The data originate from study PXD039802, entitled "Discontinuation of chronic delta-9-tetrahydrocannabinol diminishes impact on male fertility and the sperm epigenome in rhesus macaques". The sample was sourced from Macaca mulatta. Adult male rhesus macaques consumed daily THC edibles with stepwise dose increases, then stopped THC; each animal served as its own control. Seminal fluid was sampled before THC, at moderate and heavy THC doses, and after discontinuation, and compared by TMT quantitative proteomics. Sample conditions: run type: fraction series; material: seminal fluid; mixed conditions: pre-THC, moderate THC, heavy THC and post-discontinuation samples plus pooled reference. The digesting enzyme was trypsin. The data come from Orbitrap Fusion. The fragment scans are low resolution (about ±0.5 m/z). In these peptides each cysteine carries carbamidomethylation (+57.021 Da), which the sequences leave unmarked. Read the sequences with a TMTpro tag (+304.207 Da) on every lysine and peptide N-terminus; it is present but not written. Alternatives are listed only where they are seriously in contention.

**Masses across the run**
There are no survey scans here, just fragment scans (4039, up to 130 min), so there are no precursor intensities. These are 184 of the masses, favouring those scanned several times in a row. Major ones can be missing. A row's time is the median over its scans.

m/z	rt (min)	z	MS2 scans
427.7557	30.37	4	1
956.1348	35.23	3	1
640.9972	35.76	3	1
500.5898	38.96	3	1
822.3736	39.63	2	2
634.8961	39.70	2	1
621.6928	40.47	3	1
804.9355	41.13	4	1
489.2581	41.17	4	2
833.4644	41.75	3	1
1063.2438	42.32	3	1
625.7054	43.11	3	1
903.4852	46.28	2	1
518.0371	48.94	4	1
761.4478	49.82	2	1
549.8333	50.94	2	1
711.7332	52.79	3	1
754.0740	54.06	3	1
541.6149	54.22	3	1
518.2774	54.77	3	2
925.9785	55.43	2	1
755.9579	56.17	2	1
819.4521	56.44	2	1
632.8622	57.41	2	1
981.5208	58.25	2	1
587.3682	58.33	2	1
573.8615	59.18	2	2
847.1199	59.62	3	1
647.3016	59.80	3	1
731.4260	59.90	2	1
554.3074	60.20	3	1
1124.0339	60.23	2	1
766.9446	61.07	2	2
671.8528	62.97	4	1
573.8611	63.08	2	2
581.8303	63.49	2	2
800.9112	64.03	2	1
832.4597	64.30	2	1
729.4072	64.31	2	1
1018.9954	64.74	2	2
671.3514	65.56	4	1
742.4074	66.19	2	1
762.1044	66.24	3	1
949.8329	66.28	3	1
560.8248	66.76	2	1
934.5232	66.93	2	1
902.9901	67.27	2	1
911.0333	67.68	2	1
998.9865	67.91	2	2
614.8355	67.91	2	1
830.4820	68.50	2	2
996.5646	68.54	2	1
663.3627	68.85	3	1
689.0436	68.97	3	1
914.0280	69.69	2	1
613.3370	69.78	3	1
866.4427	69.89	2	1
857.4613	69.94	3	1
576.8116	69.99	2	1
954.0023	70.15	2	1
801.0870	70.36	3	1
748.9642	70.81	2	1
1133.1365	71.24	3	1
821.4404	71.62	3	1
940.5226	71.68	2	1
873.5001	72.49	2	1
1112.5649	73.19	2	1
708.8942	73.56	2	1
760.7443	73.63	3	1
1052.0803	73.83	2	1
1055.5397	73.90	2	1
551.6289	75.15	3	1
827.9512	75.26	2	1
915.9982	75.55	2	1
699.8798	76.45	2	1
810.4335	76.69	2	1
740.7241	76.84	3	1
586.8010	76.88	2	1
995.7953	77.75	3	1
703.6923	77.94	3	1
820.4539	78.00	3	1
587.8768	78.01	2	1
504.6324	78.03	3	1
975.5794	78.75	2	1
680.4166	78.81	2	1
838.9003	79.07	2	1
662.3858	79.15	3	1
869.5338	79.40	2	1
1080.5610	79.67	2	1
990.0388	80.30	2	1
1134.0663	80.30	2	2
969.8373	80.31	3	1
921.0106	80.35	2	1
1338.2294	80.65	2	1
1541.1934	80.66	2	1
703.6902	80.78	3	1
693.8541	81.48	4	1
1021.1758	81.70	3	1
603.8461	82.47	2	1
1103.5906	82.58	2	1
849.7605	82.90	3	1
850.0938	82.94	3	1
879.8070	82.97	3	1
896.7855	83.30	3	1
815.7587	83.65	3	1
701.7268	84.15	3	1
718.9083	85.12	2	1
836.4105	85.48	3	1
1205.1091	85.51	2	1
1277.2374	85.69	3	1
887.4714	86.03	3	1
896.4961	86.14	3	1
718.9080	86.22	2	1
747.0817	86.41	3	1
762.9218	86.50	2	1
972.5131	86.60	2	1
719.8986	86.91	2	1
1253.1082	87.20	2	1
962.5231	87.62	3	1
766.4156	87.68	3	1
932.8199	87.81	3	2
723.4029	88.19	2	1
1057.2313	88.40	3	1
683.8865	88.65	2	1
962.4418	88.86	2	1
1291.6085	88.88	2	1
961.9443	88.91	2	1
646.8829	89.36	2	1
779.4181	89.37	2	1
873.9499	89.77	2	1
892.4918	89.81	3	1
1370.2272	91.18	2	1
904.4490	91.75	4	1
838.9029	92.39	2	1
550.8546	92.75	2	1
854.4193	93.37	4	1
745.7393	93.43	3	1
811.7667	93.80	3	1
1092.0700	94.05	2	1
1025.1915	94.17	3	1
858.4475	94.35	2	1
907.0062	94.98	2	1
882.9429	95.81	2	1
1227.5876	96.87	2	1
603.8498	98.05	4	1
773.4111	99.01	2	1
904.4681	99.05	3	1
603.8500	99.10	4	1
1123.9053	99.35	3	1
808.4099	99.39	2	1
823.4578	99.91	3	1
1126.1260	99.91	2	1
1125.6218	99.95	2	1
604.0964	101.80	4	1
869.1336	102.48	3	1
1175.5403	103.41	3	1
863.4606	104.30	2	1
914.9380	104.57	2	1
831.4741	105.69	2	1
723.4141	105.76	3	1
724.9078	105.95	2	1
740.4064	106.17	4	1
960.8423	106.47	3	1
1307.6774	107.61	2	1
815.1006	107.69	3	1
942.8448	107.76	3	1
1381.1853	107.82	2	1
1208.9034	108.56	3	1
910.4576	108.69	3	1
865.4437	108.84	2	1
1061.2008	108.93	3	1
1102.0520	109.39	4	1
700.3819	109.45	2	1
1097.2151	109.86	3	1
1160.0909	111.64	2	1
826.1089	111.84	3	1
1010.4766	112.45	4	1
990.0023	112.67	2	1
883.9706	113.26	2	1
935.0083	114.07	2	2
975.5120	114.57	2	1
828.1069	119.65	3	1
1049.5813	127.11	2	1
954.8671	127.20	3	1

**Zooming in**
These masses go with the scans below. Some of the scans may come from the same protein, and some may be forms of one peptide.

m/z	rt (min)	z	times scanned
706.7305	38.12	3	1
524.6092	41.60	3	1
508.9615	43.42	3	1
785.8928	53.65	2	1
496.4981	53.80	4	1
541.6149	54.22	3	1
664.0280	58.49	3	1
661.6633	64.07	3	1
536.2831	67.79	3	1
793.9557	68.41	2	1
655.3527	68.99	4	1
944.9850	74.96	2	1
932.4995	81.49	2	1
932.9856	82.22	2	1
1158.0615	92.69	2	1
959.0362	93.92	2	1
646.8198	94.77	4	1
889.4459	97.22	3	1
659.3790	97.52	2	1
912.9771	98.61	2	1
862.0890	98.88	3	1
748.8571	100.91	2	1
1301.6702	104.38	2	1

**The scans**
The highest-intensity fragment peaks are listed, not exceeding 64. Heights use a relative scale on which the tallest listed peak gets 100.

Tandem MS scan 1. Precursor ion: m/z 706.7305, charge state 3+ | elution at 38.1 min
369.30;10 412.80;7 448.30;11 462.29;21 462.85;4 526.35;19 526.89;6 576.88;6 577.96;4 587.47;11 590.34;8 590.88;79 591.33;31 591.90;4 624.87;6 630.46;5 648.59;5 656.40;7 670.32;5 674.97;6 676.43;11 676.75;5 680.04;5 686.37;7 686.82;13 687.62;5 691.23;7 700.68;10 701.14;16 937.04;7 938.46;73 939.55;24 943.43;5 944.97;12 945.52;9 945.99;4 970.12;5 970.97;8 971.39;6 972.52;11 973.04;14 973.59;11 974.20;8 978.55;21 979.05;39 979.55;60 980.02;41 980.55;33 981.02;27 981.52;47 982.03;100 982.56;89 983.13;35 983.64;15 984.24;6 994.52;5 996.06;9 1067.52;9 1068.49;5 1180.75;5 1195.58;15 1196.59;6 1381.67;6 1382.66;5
Top candidate: KSVQEPANCHLAR
Certainty: 0.99
Peaks accounted for:
590.88	b5^2
938.46	y8
939.55	y8 iso1
462.29	b3^2
526.35	b4^2
701.14	precursor-H2O^3
1195.58	y10
972.52	b12^2
587.47	b10^3
369.30	b1^2
1067.52	y9
691.23	y12^2
656.40	y5
937.04	b11^2
1381.67	y12
1196.59	y10 iso1
674.97	b7^2
630.46	b6-H2O^2
1068.49	y9 iso1
1382.66	y12 iso1
1180.75	b5

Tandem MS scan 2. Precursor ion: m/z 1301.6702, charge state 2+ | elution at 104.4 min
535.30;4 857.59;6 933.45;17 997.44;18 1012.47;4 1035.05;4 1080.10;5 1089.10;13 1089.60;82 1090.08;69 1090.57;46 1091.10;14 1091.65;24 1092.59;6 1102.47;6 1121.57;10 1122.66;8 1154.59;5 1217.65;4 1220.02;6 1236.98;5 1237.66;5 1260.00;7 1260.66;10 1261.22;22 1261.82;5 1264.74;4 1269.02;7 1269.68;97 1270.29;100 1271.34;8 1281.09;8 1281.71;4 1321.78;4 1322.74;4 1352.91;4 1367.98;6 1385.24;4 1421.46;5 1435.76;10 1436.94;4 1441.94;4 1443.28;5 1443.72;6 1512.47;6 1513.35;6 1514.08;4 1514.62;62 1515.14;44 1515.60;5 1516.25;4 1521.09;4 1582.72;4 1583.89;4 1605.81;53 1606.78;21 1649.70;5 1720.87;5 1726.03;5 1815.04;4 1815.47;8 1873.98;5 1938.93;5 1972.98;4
Top candidate: ETM[+15.9949]LSDGLNSLTYQVLDVQR
Certainty: 0.90
Peaks accounted for:
1605.81	y14
1606.78	y14 iso1
997.44	b6
1121.57	y9
1435.76	y12
1122.66	y9 iso1
857.59	y7
1873.98	b14
1720.87	y15
1281.71	b9
1264.74	b9-NH3
1321.78	y11
1583.89	b12 iso1
535.30	b2
1972.98	b15
1436.94	y12 iso1
1582.72	b12
1322.74	y11 iso1
1217.65	y10-NH3

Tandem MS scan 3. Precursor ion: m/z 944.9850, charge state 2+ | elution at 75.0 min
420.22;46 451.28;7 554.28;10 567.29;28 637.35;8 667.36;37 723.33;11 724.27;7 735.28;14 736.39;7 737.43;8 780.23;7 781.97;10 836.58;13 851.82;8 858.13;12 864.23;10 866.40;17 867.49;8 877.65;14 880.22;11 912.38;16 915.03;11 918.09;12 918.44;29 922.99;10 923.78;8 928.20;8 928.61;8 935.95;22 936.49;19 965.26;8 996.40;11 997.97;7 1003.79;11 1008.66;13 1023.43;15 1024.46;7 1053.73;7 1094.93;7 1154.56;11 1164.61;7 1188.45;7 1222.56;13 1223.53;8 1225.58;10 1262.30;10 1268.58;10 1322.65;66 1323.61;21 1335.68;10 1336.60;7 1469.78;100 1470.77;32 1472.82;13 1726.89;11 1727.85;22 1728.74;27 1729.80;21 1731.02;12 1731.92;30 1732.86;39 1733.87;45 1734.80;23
Top candidate: DFPAMVQELHQGGR
Certainty: 0.99
Peaks accounted for:
1469.78	y13
1322.65	y12
420.22	b1
667.36	y6
1470.77	y13 iso1
567.29	b2
935.95	precursor-H2O^2
1323.61	y12 iso1
866.40	b5
1023.43	y9
735.28	b4
1472.82	b10
1222.56	b8
858.13	b13^2
1154.56	y10
1335.68	b9
1225.58	y11
554.28	y5
1223.53	b8 iso1
867.49	b5 iso1
1336.60	b9 iso1
1024.46	y9 iso1
736.39	b4 iso1

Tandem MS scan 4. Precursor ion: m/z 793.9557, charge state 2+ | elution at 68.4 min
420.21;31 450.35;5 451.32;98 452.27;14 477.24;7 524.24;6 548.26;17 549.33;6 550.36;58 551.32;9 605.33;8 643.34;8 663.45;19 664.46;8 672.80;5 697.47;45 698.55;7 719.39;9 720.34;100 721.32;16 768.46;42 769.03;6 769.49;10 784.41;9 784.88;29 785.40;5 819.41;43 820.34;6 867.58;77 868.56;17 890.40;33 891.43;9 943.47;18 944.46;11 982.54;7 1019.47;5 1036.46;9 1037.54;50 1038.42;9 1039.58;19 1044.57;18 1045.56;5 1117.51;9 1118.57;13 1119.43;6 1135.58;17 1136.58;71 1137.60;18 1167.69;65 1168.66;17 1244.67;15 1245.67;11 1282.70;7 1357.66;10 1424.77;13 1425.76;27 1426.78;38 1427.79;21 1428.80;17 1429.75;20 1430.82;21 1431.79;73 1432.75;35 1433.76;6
Top candidate: DGAGDVAFVK
Certainty: 0.99
Peaks accounted for:
720.34	b5
451.32	y1
867.58	y5
1136.58	b9
1167.69	y9
550.36	y2
1037.54	b8
697.47	y3
819.41	b6
768.46	y4
890.40	b7
420.21	b1
784.88	precursor-H2O^2
1039.58	y7
1137.60	b9 iso1
548.26	b3
1168.66	y9 iso1
868.56	y5 iso1
721.32	b5 iso1
452.27	y1 iso1
1118.57	b9-H2O
551.32	y2 iso1
1038.42	b8 iso1
891.43	b7 iso1
605.33	b4
477.24	b2
698.55	y3 iso1
982.54	y6
820.34	b6 iso1
549.33	b3 iso1
1119.43	b9-H2O iso1
1019.47	b8-H2O

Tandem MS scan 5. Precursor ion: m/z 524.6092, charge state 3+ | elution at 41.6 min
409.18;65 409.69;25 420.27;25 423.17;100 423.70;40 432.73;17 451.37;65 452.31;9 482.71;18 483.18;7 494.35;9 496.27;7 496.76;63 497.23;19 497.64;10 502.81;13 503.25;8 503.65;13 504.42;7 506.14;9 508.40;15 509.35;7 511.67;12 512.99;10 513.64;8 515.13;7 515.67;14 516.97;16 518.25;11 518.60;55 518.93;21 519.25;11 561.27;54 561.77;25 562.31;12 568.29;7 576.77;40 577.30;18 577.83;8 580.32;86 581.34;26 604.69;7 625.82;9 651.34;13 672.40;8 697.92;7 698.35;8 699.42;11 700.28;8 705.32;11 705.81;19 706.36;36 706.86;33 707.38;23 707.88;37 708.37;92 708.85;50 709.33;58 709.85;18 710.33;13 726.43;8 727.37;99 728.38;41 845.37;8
Top candidate: DCAGHFEK
Certainty: 0.99
Peaks accounted for:
423.17	b5^2
727.37	y3
708.37	b4
580.32	b2 or y2
451.37	y1
496.76	y6^2 or b6^2
518.60	precursor-H2O^3
561.27	b7^2
728.38	y3 iso1
576.77	y7^2
420.27	b1
432.73	y4^2
651.34	b3
452.31	y1 iso1
845.37	b5

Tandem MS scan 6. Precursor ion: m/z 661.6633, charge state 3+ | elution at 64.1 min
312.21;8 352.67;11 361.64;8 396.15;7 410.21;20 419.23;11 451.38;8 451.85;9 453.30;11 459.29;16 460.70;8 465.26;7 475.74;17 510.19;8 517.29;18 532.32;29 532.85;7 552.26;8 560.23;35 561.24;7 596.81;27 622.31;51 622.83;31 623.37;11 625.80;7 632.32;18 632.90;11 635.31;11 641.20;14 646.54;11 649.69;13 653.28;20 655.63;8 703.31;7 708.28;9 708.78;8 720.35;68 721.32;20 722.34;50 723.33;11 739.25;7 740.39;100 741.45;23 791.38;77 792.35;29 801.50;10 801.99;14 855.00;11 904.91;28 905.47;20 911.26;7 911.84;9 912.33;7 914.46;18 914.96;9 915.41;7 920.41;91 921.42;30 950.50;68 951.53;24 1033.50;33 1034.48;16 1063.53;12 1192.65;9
Top candidate: CSTSPLLEACTFHR
Certainty: 0.99
Peaks accounted for:
740.39	b4
920.41	y7
791.38	y6
950.50	b6
720.35	y5
622.31	y10^2
722.34	b4-H2O
560.23	y4
1033.50	y8
921.42	y7 iso1
532.32	b7^2
792.35	y6 iso1
904.91	b13^2
596.81	b8^2
951.53	b6 iso1
741.45	b4 iso1
653.28	b3
721.32	y5 iso1
632.32	b9^2
517.29	y8^2
459.29	y3
1034.48	y8 iso1
1063.53	b7
635.31	b3-H2O
723.33	b4-H2O iso1
451.85	y7-H2O^2
1192.65	b8
655.63	precursor-H2O^3
552.26	b2
460.70	y7^2
312.21	y2
561.24	y4 iso1
465.26	b1
396.15	y6^2

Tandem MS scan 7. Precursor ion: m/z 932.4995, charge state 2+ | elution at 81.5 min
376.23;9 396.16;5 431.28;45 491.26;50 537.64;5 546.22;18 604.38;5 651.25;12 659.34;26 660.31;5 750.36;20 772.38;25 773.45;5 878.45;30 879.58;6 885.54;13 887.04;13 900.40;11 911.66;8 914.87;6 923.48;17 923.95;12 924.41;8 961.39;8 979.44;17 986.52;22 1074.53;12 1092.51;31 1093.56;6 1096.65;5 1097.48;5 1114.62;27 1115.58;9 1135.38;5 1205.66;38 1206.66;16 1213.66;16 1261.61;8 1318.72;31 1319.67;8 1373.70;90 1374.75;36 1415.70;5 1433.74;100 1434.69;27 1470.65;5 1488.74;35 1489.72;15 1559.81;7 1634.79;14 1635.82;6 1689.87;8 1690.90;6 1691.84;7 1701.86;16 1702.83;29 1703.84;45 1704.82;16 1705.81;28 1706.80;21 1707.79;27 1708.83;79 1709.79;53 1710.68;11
Top candidate: ADCVQTLLLDQQR
Certainty: 0.99
Peaks accounted for:
1433.74	b10
1373.70	y11
491.26	b2
431.28	y3
1205.66	b8
1374.75	y11 iso1
1488.74	y12
1092.51	b7
1318.72	b9
878.45	b5
1114.62	y9
1434.69	b10 iso1
659.34	y5
772.38	y6
986.52	y8
750.36	b4
546.22	y4
979.44	b6
923.48	precursor-H2O^2
1206.66	b8 iso1
1213.66	y10
1489.72	y12 iso1
885.54	y7
1074.53	b7-H2O
651.25	b3
1115.58	y9 iso1
376.23	b1
1689.87	b12
1319.67	b9 iso1
961.39	b6-H2O
879.58	b5 iso1
1093.56	b7 iso1
1690.90	b12 iso1
1097.48	y9-NH3
660.31	y5 iso1
773.45	y6 iso1
1470.65	y12-H2O
1415.70	b10-H2O
1096.65	y9-H2O

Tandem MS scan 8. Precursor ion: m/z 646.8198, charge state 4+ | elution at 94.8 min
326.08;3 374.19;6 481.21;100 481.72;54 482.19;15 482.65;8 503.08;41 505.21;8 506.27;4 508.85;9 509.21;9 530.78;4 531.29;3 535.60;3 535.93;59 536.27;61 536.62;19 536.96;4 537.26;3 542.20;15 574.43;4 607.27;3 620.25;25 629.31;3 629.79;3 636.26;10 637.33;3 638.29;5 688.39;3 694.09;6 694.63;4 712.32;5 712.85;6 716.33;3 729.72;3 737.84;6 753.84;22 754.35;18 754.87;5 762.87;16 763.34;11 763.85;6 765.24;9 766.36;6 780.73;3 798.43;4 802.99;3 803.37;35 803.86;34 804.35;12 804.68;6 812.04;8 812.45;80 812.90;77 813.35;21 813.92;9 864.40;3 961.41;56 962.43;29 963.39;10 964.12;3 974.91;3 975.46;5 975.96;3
Top candidate: DSFHLDEQFTVPVEMMQAR
Certainty: 0.99
Peaks accounted for:
481.21	y8^2
812.45	b11^2
961.41	y8
803.37	b11-H2O^2
962.43	y8 iso1
753.84	b10-H2O^2
762.87	b10^2
636.26	y5
765.24	y6
505.21	y4
374.19	y3
766.36	y6 iso1
712.32	b9^2
530.78	y9^2
506.27	y4 iso1
974.91	b14^2
864.40	y7
637.33	y5 iso1

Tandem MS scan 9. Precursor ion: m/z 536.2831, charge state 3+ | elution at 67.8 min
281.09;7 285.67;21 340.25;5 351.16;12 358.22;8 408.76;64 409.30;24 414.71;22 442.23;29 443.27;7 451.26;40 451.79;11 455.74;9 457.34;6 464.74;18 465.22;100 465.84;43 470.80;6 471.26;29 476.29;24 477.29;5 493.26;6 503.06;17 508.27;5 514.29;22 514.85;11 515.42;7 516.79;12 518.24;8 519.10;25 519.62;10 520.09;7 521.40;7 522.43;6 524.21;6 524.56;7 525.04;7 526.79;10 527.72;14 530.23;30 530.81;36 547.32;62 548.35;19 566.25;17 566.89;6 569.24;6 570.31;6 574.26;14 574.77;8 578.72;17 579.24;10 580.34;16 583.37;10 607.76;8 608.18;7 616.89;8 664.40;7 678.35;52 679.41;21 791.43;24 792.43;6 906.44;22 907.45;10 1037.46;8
Top candidate: HQMDLMATLSR
Certainty: 0.99
Peaks accounted for:
465.22	b5^2
408.76	b4^2
547.32	y5
678.35	y6
530.81	b6^2
442.23	b1
519.10	y9^2
791.43	y7
476.29	y4
906.44	y8
285.67	b2^2
679.41	y6 iso1
548.35	y5 iso1
566.25	b7^2
574.26	y10-H2O^2
351.16	b3^2
583.37	y10^2
907.45	y8 iso1
616.89	b8^2
358.22	y3-NH3
607.76	b8-H2O^2
1037.46	y9
443.27	b1 iso1
664.40	b9-H2O^2
570.31	b2
792.43	y7 iso1
477.29	y4 iso1

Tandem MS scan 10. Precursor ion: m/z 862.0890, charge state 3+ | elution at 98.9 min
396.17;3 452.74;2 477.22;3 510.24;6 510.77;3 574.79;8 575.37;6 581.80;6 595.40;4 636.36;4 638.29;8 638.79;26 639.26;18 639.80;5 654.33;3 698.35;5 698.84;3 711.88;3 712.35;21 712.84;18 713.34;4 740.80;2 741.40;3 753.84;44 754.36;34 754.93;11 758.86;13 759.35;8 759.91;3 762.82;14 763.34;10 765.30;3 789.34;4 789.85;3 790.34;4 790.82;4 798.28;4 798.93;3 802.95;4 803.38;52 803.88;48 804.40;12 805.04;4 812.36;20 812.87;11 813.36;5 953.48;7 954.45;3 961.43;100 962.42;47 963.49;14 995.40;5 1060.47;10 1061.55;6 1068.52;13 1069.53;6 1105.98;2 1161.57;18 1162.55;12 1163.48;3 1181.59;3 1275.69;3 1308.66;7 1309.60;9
The same neutral mass as scan 8, in a different charge state, but 4 min later. Recurring here: that scan's b9^2, b10^2, b11^2, y6 and y8.
Top candidate: DSFHLDEQFTVPVEMMQAR
Certainty: 0.99
Peaks accounted for:
961.43	y8
803.38	b11-H2O^2
962.42	y8 iso1
753.84	b10-H2O^2
638.79	b8^2
712.35	b9^2
812.36	b11^2
1161.57	y10
762.82	b10^2
1162.55	y10 iso1
1060.47	y9
574.79	b7^2
1308.66	y11
510.24	b6^2
1061.55	y9 iso1
654.33	b3
765.30	y6
1105.98	b16^2
452.74	b5^2

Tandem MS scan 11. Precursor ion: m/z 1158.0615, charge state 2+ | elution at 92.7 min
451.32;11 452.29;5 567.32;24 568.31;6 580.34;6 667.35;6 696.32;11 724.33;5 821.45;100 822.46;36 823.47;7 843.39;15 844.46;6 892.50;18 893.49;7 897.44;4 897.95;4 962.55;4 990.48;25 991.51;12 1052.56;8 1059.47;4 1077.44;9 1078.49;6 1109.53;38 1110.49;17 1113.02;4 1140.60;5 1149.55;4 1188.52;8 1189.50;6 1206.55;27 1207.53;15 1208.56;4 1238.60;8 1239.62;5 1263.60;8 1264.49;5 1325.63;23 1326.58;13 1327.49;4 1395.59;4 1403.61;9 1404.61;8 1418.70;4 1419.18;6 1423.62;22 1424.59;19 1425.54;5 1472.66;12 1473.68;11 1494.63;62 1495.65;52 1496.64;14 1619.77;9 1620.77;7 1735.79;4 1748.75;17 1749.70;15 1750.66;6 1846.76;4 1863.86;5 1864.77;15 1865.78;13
Top candidate: FDEFFSEGCAPGSEK
Certainty: 0.99
Peaks accounted for:
821.45	y5
1494.63	b10
1495.65	b10 iso1
1109.53	y8
822.46	y5 iso1
1206.55	b7
990.48	b5
567.32	b2
1325.63	y10
1423.62	b9
1424.59	b9 iso1
892.50	y6
1110.49	y8 iso1
1748.75	y13
843.39	b4
1207.53	b7 iso1
1749.70	y13 iso1
1864.77	b14
1865.78	b14 iso1
1326.58	y10 iso1
1472.66	y11
991.51	b5 iso1
1473.68	y11 iso1
696.32	b3
451.32	y1
1619.77	y12
1077.44	b6
1238.60	y9
1188.52	b7-H2O
1263.60	b8
1052.56	y7
893.49	y6 iso1
667.35	y3
580.34	y2
568.31	b2 iso1
844.46	b4 iso1
1189.50	b7-H2O iso1
1078.49	b6 iso1
724.33	y4
452.29	b1
1264.49	b8 iso1
1863.86	y14
1239.62	y9 iso1
962.55	a5
1735.79	b13
1395.59	a9
1059.47	b6-H2O

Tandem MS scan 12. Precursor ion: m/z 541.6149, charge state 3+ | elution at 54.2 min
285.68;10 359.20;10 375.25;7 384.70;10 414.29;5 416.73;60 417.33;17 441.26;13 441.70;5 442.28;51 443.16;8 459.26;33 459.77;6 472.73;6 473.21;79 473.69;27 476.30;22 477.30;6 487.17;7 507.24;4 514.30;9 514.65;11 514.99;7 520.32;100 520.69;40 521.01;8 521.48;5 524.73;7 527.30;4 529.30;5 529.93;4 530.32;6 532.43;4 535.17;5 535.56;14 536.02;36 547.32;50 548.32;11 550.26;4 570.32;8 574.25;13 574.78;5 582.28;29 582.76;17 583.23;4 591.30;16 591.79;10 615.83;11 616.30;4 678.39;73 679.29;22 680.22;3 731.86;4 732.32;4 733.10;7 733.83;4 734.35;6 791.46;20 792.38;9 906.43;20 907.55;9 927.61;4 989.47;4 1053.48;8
Relative to scan 9, this peptide measures about 16.00 Da heavier. Shared peaks include scan 9's b1, b2, b2^2, y4, y5, y6, y7 and y8. Moved by the same mass, divided by the ion's charge: that scan's b3^2 to 359.20, b4^2 to 416.73, b5^2 to 473.21, b7^2 to 574.25, y9 to 1053.48.
Top candidate: HQM[+15.9949]DLMATLSR
Certainty: 0.99
Peaks accounted for:
473.21	b5^2
678.39	y6
416.73	b4^2
442.28	b1
547.32	y5
536.02	precursor-H2O^3
459.26	y4-NH3
582.28	y10-H2O^2
476.30	y4
679.29	y6 iso1
906.43	y8
791.46	y7
591.30	y10^2
574.25	b7^2
548.32	y5 iso1
615.83	b8-H2O^2
359.20	b3^2
285.68	b2^2
792.38	y7 iso1
907.55	y8 iso1
443.16	b1 iso1
570.32	b2
1053.48	y9
375.25	y3
477.30	y4 iso1
414.29	a1
529.30	y5-H2O
527.30	y9^2

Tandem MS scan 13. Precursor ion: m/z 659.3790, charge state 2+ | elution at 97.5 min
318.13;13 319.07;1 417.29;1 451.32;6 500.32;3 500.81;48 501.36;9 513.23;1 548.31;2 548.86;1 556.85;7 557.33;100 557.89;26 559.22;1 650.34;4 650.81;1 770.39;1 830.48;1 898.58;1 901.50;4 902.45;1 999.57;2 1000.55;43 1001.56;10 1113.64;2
Top candidate: VGSPNAAVLW
Certainty: 0.99
Peaks accounted for:
1000.55	b8
318.13	y2
1001.56	b8 iso1
901.50	b7
650.34	precursor-H2O^2
1113.64	b9
548.31	b3
830.48	b6
417.29	y3
902.45	b7 iso1

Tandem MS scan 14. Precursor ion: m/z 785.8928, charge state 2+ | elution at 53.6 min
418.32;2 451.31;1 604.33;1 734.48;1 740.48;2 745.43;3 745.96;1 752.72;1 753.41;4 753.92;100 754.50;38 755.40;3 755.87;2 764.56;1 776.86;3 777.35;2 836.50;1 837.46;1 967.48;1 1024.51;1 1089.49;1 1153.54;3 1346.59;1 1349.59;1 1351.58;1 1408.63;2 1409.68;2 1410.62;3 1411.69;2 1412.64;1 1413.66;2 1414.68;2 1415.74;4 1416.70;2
Top candidate: LCQNM[+15.9949]GPGAFR
Certainty: 0.90
Peaks accounted for:
1153.54	y10
776.86	precursor-H2O^2
967.48	b5
1024.51	b6

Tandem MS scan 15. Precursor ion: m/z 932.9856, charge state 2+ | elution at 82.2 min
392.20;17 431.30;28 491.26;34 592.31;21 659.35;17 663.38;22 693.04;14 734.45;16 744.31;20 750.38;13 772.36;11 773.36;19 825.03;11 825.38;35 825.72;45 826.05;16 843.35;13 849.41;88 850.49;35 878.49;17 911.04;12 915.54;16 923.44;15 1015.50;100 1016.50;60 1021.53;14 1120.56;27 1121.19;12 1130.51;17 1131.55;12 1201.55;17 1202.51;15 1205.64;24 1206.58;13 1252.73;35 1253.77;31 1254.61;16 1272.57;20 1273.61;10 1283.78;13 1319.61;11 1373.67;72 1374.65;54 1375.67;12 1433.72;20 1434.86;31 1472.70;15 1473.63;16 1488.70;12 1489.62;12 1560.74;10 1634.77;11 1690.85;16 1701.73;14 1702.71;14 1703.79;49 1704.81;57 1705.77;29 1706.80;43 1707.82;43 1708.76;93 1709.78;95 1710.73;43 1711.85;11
Top candidate: no confident match

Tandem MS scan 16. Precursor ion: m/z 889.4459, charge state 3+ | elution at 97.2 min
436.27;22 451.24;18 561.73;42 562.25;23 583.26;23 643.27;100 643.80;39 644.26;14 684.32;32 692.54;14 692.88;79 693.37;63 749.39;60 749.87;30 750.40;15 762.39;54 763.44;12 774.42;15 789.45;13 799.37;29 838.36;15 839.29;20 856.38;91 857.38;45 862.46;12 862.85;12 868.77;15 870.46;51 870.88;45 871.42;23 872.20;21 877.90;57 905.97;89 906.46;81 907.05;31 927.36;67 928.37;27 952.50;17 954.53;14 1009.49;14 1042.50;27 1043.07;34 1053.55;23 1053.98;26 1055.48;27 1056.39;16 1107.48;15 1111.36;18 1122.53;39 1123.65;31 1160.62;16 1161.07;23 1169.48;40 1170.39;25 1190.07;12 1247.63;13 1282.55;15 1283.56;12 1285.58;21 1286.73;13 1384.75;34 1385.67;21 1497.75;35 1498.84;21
Top candidate: QQLDYGIYVINQAGDTM[+15.9949]FNR
Certainty: 0.99
Peaks accounted for:
856.38	y7
905.97	b13^2
927.36	y8
749.39	b10^2
870.46	b12^2
857.38	y7 iso1
1169.48	y10
1122.53	b7
1497.75	b10
1384.75	b9
684.32	y5
1123.65	b7 iso1
799.37	y6
928.37	y8 iso1
1055.48	y9
1042.50	b16^2
1053.98	y18^2
1170.39	y10 iso1
583.26	y4
436.27	y3
1385.67	b9 iso1
1498.84	b10 iso1
1285.58	b8
839.29	y7-NH3
952.50	b5
1056.39	y9 iso1
838.36	y7-H2O
1282.55	y11
1009.49	b6
789.45	b4
1286.73	b8 iso1
1283.56	y11 iso1
1190.07	b18^2

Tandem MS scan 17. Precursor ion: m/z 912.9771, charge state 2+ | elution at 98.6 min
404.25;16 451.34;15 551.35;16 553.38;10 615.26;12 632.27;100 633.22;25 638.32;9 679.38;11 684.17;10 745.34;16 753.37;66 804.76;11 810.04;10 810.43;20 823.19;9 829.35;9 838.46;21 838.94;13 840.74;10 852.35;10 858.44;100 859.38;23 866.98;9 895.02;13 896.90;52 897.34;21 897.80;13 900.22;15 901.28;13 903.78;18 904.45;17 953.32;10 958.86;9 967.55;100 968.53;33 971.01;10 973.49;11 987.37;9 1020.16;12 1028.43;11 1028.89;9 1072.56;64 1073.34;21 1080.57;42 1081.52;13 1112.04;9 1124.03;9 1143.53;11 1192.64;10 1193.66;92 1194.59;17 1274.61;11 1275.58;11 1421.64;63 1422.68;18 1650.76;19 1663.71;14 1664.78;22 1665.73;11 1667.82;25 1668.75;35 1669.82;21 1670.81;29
Top candidate: VFSDVDLIPMNDR
Certainty: 0.99
Peaks accounted for:
858.44	y7
967.55	b6
632.27	y5
1193.66	b8
753.37	b4
1072.56	y9
1421.64	y12
1080.57	b7
968.53	b6 iso1
633.22	y5 iso1
859.38	y7 iso1
1650.76	b12
1422.68	y12 iso1
1194.59	b8 iso1
745.34	y6
551.35	b2
404.25	b1 or y3
1081.52	b7 iso1
615.26	y5-NH3
1274.61	y11
973.49	y8
1275.58	y11 iso1
852.35	b5
638.32	b3

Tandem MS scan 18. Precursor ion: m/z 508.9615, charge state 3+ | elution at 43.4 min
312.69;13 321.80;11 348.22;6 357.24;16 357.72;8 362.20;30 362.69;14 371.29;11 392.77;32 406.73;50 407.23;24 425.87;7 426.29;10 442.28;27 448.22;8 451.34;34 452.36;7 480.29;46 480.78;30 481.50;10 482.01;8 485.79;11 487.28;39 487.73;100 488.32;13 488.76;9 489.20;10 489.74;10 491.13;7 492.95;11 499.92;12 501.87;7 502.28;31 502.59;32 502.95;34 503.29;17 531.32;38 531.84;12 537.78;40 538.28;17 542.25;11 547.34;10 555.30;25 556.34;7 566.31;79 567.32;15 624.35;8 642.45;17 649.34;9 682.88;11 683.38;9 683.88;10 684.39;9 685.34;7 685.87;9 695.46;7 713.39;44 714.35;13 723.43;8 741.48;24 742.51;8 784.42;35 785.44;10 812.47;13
Top candidate: HISVAM[+15.9949]DK
Certainty: 0.99
Peaks accounted for:
566.31	y2
406.73	b5^2
480.29	b6^2
713.39	y3
537.78	b7^2
784.42	y4
451.34	y1
502.95	precursor-H2O^3
392.77	y4^2
442.28	b1 or y5^2
555.30	b2
741.48	b4
642.45	b3
357.24	y3^2
567.32	y2 iso1
714.35	y3 iso1
812.47	b5
371.29	b4^2
321.80	b3^2
485.79	y6^2
542.25	y7^2
785.44	y4 iso1
742.51	b4 iso1
723.43	b4-H2O
624.35	b3-H2O
556.34	b2 iso1
695.46	y3-H2O
452.36	y1 iso1

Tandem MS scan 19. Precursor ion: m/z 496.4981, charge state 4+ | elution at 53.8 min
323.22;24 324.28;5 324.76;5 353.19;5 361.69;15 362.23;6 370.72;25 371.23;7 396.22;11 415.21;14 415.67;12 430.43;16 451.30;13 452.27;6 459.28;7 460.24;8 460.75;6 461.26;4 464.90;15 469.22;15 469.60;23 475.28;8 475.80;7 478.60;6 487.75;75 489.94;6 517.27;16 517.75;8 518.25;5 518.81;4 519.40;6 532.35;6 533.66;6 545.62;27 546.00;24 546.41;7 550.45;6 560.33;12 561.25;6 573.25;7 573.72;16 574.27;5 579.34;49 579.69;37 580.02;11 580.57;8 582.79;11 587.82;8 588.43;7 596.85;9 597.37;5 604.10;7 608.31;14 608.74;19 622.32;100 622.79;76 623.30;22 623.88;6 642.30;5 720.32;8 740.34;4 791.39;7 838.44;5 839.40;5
The same neutral mass as scan 6, in a different charge state, but 10 min earlier. The peaks in common include scan 6's y3, y4, y5, y6, y6^2, y7^2, y8^2 and y10^2.
Top candidate: CSTSPLLEACTFHR
Certainty: 0.99
Peaks accounted for:
622.32	y10^2
517.27	y8^2
573.72	y9^2
560.33	y4
396.22	y6^2
596.85	b8^2
720.32	y5
459.28	y3
791.39	y6
561.25	y4 iso1
460.75	y7^2
740.34	b4

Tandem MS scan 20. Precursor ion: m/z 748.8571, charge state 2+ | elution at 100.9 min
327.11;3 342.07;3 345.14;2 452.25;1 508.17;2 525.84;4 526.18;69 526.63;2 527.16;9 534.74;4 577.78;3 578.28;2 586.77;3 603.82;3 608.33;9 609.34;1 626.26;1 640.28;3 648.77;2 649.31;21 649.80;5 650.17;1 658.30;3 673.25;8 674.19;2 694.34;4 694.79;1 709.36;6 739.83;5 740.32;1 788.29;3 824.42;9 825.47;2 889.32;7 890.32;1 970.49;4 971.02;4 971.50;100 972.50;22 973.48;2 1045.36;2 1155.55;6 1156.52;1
Top candidate: FGVTDFPSCY
Certainty: 0.99
Peaks accounted for:
971.50	b6
526.18	y4
972.50	b6 iso1
824.42	b5
608.33	b3
673.25	y5
889.32	y7
1155.55	b8
709.36	b4
739.83	precursor-H2O^2
970.49	y8-H2O
342.07	y2
788.29	y6
508.17	y4-H2O
825.47	b5 iso1
674.19	y5 iso1
890.32	y7 iso1
452.25	b1
609.34	b3 iso1
1156.52	b8 iso1

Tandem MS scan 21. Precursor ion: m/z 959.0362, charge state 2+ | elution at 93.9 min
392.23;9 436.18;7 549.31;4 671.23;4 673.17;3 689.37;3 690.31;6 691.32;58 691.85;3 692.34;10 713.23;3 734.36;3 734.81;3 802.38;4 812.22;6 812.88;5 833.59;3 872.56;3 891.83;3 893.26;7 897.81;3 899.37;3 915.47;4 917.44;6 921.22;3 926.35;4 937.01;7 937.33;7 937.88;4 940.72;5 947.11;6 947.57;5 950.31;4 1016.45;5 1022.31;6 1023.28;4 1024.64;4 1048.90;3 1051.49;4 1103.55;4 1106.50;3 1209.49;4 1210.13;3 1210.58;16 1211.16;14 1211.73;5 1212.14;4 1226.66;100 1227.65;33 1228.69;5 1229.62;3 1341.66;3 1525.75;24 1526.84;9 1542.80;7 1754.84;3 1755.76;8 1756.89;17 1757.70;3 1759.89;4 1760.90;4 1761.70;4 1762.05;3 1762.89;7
Top candidate: SPSDPLTLLQADTVR
Certainty: 0.99
Peaks accounted for:
1226.66	y11
691.32	b4
1227.65	y11 iso1
1525.75	y14
1210.58	b9-H2O
1526.84	y14 iso1
392.23	b1
1542.80	b12
1228.69	b9
1016.45	y9
915.47	y8
802.38	y7
1229.62	b9 iso1
689.37	y6
1341.66	y12

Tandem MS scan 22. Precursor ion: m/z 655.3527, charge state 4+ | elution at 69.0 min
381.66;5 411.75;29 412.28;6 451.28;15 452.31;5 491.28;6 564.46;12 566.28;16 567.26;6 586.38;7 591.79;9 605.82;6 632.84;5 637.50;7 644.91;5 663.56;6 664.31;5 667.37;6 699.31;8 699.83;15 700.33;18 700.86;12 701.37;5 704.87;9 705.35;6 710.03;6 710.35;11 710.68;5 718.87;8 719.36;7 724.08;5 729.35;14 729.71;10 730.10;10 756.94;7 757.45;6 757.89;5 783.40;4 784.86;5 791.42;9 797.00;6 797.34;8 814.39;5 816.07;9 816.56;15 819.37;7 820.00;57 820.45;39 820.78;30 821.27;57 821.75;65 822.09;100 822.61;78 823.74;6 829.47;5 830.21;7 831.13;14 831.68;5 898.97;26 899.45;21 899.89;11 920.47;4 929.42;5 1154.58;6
Top candidate: ADRDQYELLCLDNTRK
Certainty: 0.99
Peaks accounted for:
822.61	y4
411.75	y4^2
898.97	b12^2
451.28	y1
704.87	b9^2
591.79	b7^2
718.87	y9^2
823.74	y4 iso1
491.28	b2
452.31	y1 iso1
784.86	b10^2
783.40	y10^2

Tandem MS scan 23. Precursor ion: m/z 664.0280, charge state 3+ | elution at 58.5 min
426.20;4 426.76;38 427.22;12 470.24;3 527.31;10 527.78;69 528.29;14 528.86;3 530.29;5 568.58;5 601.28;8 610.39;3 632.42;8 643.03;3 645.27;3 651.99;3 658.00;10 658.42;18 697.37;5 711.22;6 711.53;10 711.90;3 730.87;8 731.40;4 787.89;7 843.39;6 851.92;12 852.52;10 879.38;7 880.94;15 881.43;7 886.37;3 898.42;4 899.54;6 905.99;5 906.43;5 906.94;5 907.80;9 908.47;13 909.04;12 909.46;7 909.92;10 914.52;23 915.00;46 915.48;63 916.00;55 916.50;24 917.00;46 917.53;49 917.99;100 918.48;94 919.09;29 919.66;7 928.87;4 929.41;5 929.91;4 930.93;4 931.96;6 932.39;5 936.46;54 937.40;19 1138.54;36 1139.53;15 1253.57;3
Top candidate: KDSDFQMNQLR
Certainty: 0.99
Peaks accounted for:
527.78	b4^2
936.46	y7
426.76	b2^2
1138.54	y9
937.40	y7 iso1
658.42	precursor-H2O^3
1139.53	y9 iso1
908.47	b10^2
851.92	b9^2
852.52	b2
730.87	b7^2
601.28	b5^2
787.89	b8^2
530.29	y4
1253.57	y10

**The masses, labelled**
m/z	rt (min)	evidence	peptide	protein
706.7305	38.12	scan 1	KSVQEPANCHLAR	Serotransferrin (F7DHR8)
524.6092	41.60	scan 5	DCAGHFEK	QSOX1
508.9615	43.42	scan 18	HISVAM[+15.9949]DK	B4GALT1
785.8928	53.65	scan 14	LCQNM[+15.9949]GPGAFR	SERPINF2
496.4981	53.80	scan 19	CSTSPLLEACTFHR	Serotransferrin (F7DHR8)
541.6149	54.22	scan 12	HQM[+15.9949]DLMATLSR	SERPINF2
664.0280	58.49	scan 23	KDSDFQMNQLR	Serotransferrin (F7DHR8)
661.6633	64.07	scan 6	CSTSPLLEACTFHR	Serotransferrin (F7DHR8)
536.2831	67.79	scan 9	HQMDLMATLSR	SERPINF2
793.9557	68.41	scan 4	DGAGDVAFVK	Serotransferrin (F7DHR8)
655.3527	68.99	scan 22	ADRDQYELLCLDNTRK	Serotransferrin (F7DHR8)
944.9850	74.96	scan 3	DFPAMVQELHQGGR	GAA
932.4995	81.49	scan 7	ADCVQTLLLDQQR	Serotransferrin (F7DHR8)
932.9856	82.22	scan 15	no label	-
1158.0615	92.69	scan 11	FDEFFSEGCAPGSEK	Serotransferrin (F7DHR8)
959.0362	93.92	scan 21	SPSDPLTLLQADTVR	QSOX1
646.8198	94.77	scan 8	DSFHLDEQFTVPVEMMQAR	SERPINF2
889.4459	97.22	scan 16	QQLDYGIYVINQAGDTM[+15.9949]FNR	B4GALT1
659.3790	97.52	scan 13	VGSPNAAVLW	QSOX1
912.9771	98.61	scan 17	VFSDVDLIPMNDR	B4GALT1
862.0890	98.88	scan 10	DSFHLDEQFTVPVEMMQAR	SERPINF2
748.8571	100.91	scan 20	FGVTDFPSCY	QSOX1
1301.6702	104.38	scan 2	ETM[+15.9949]LSDGLNSLTYQVLDVQR	B4GALT1

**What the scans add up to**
- Scans 1, 4, 6, 7, 11, 19, 22 and 23: 7 peptides of Serotransferrin (TF, F7DHR8). These scans cover residues 122-132, 216-225, 237-252, 495-509, 588-600, 613-625 and 684-697 of its 698 residues.
- Scans 2, 16, 17 and 18: 4 peptides of Beta-1,4-galactosyltransferase (B4GALT1, F6WPI5). These scans cover residues 205-224, 245-257, 268-275 and 364-383 of its 398 residues.
- Scans 5, 13, 20 and 21: 4 peptides of Sulfhydryl oxidase (QSOX1, H9YYW9). These scans cover residues 37-51, 229-238, 451-458 and 467-476 of its 747 residues.
- Scans 8, 9, 10, 12 and 14: 3 peptides of Serpin family F member 2 (SERPINF2, F7BTD3). These scans cover residues 254-264, 356-374 and 446-456 of its 594 residues.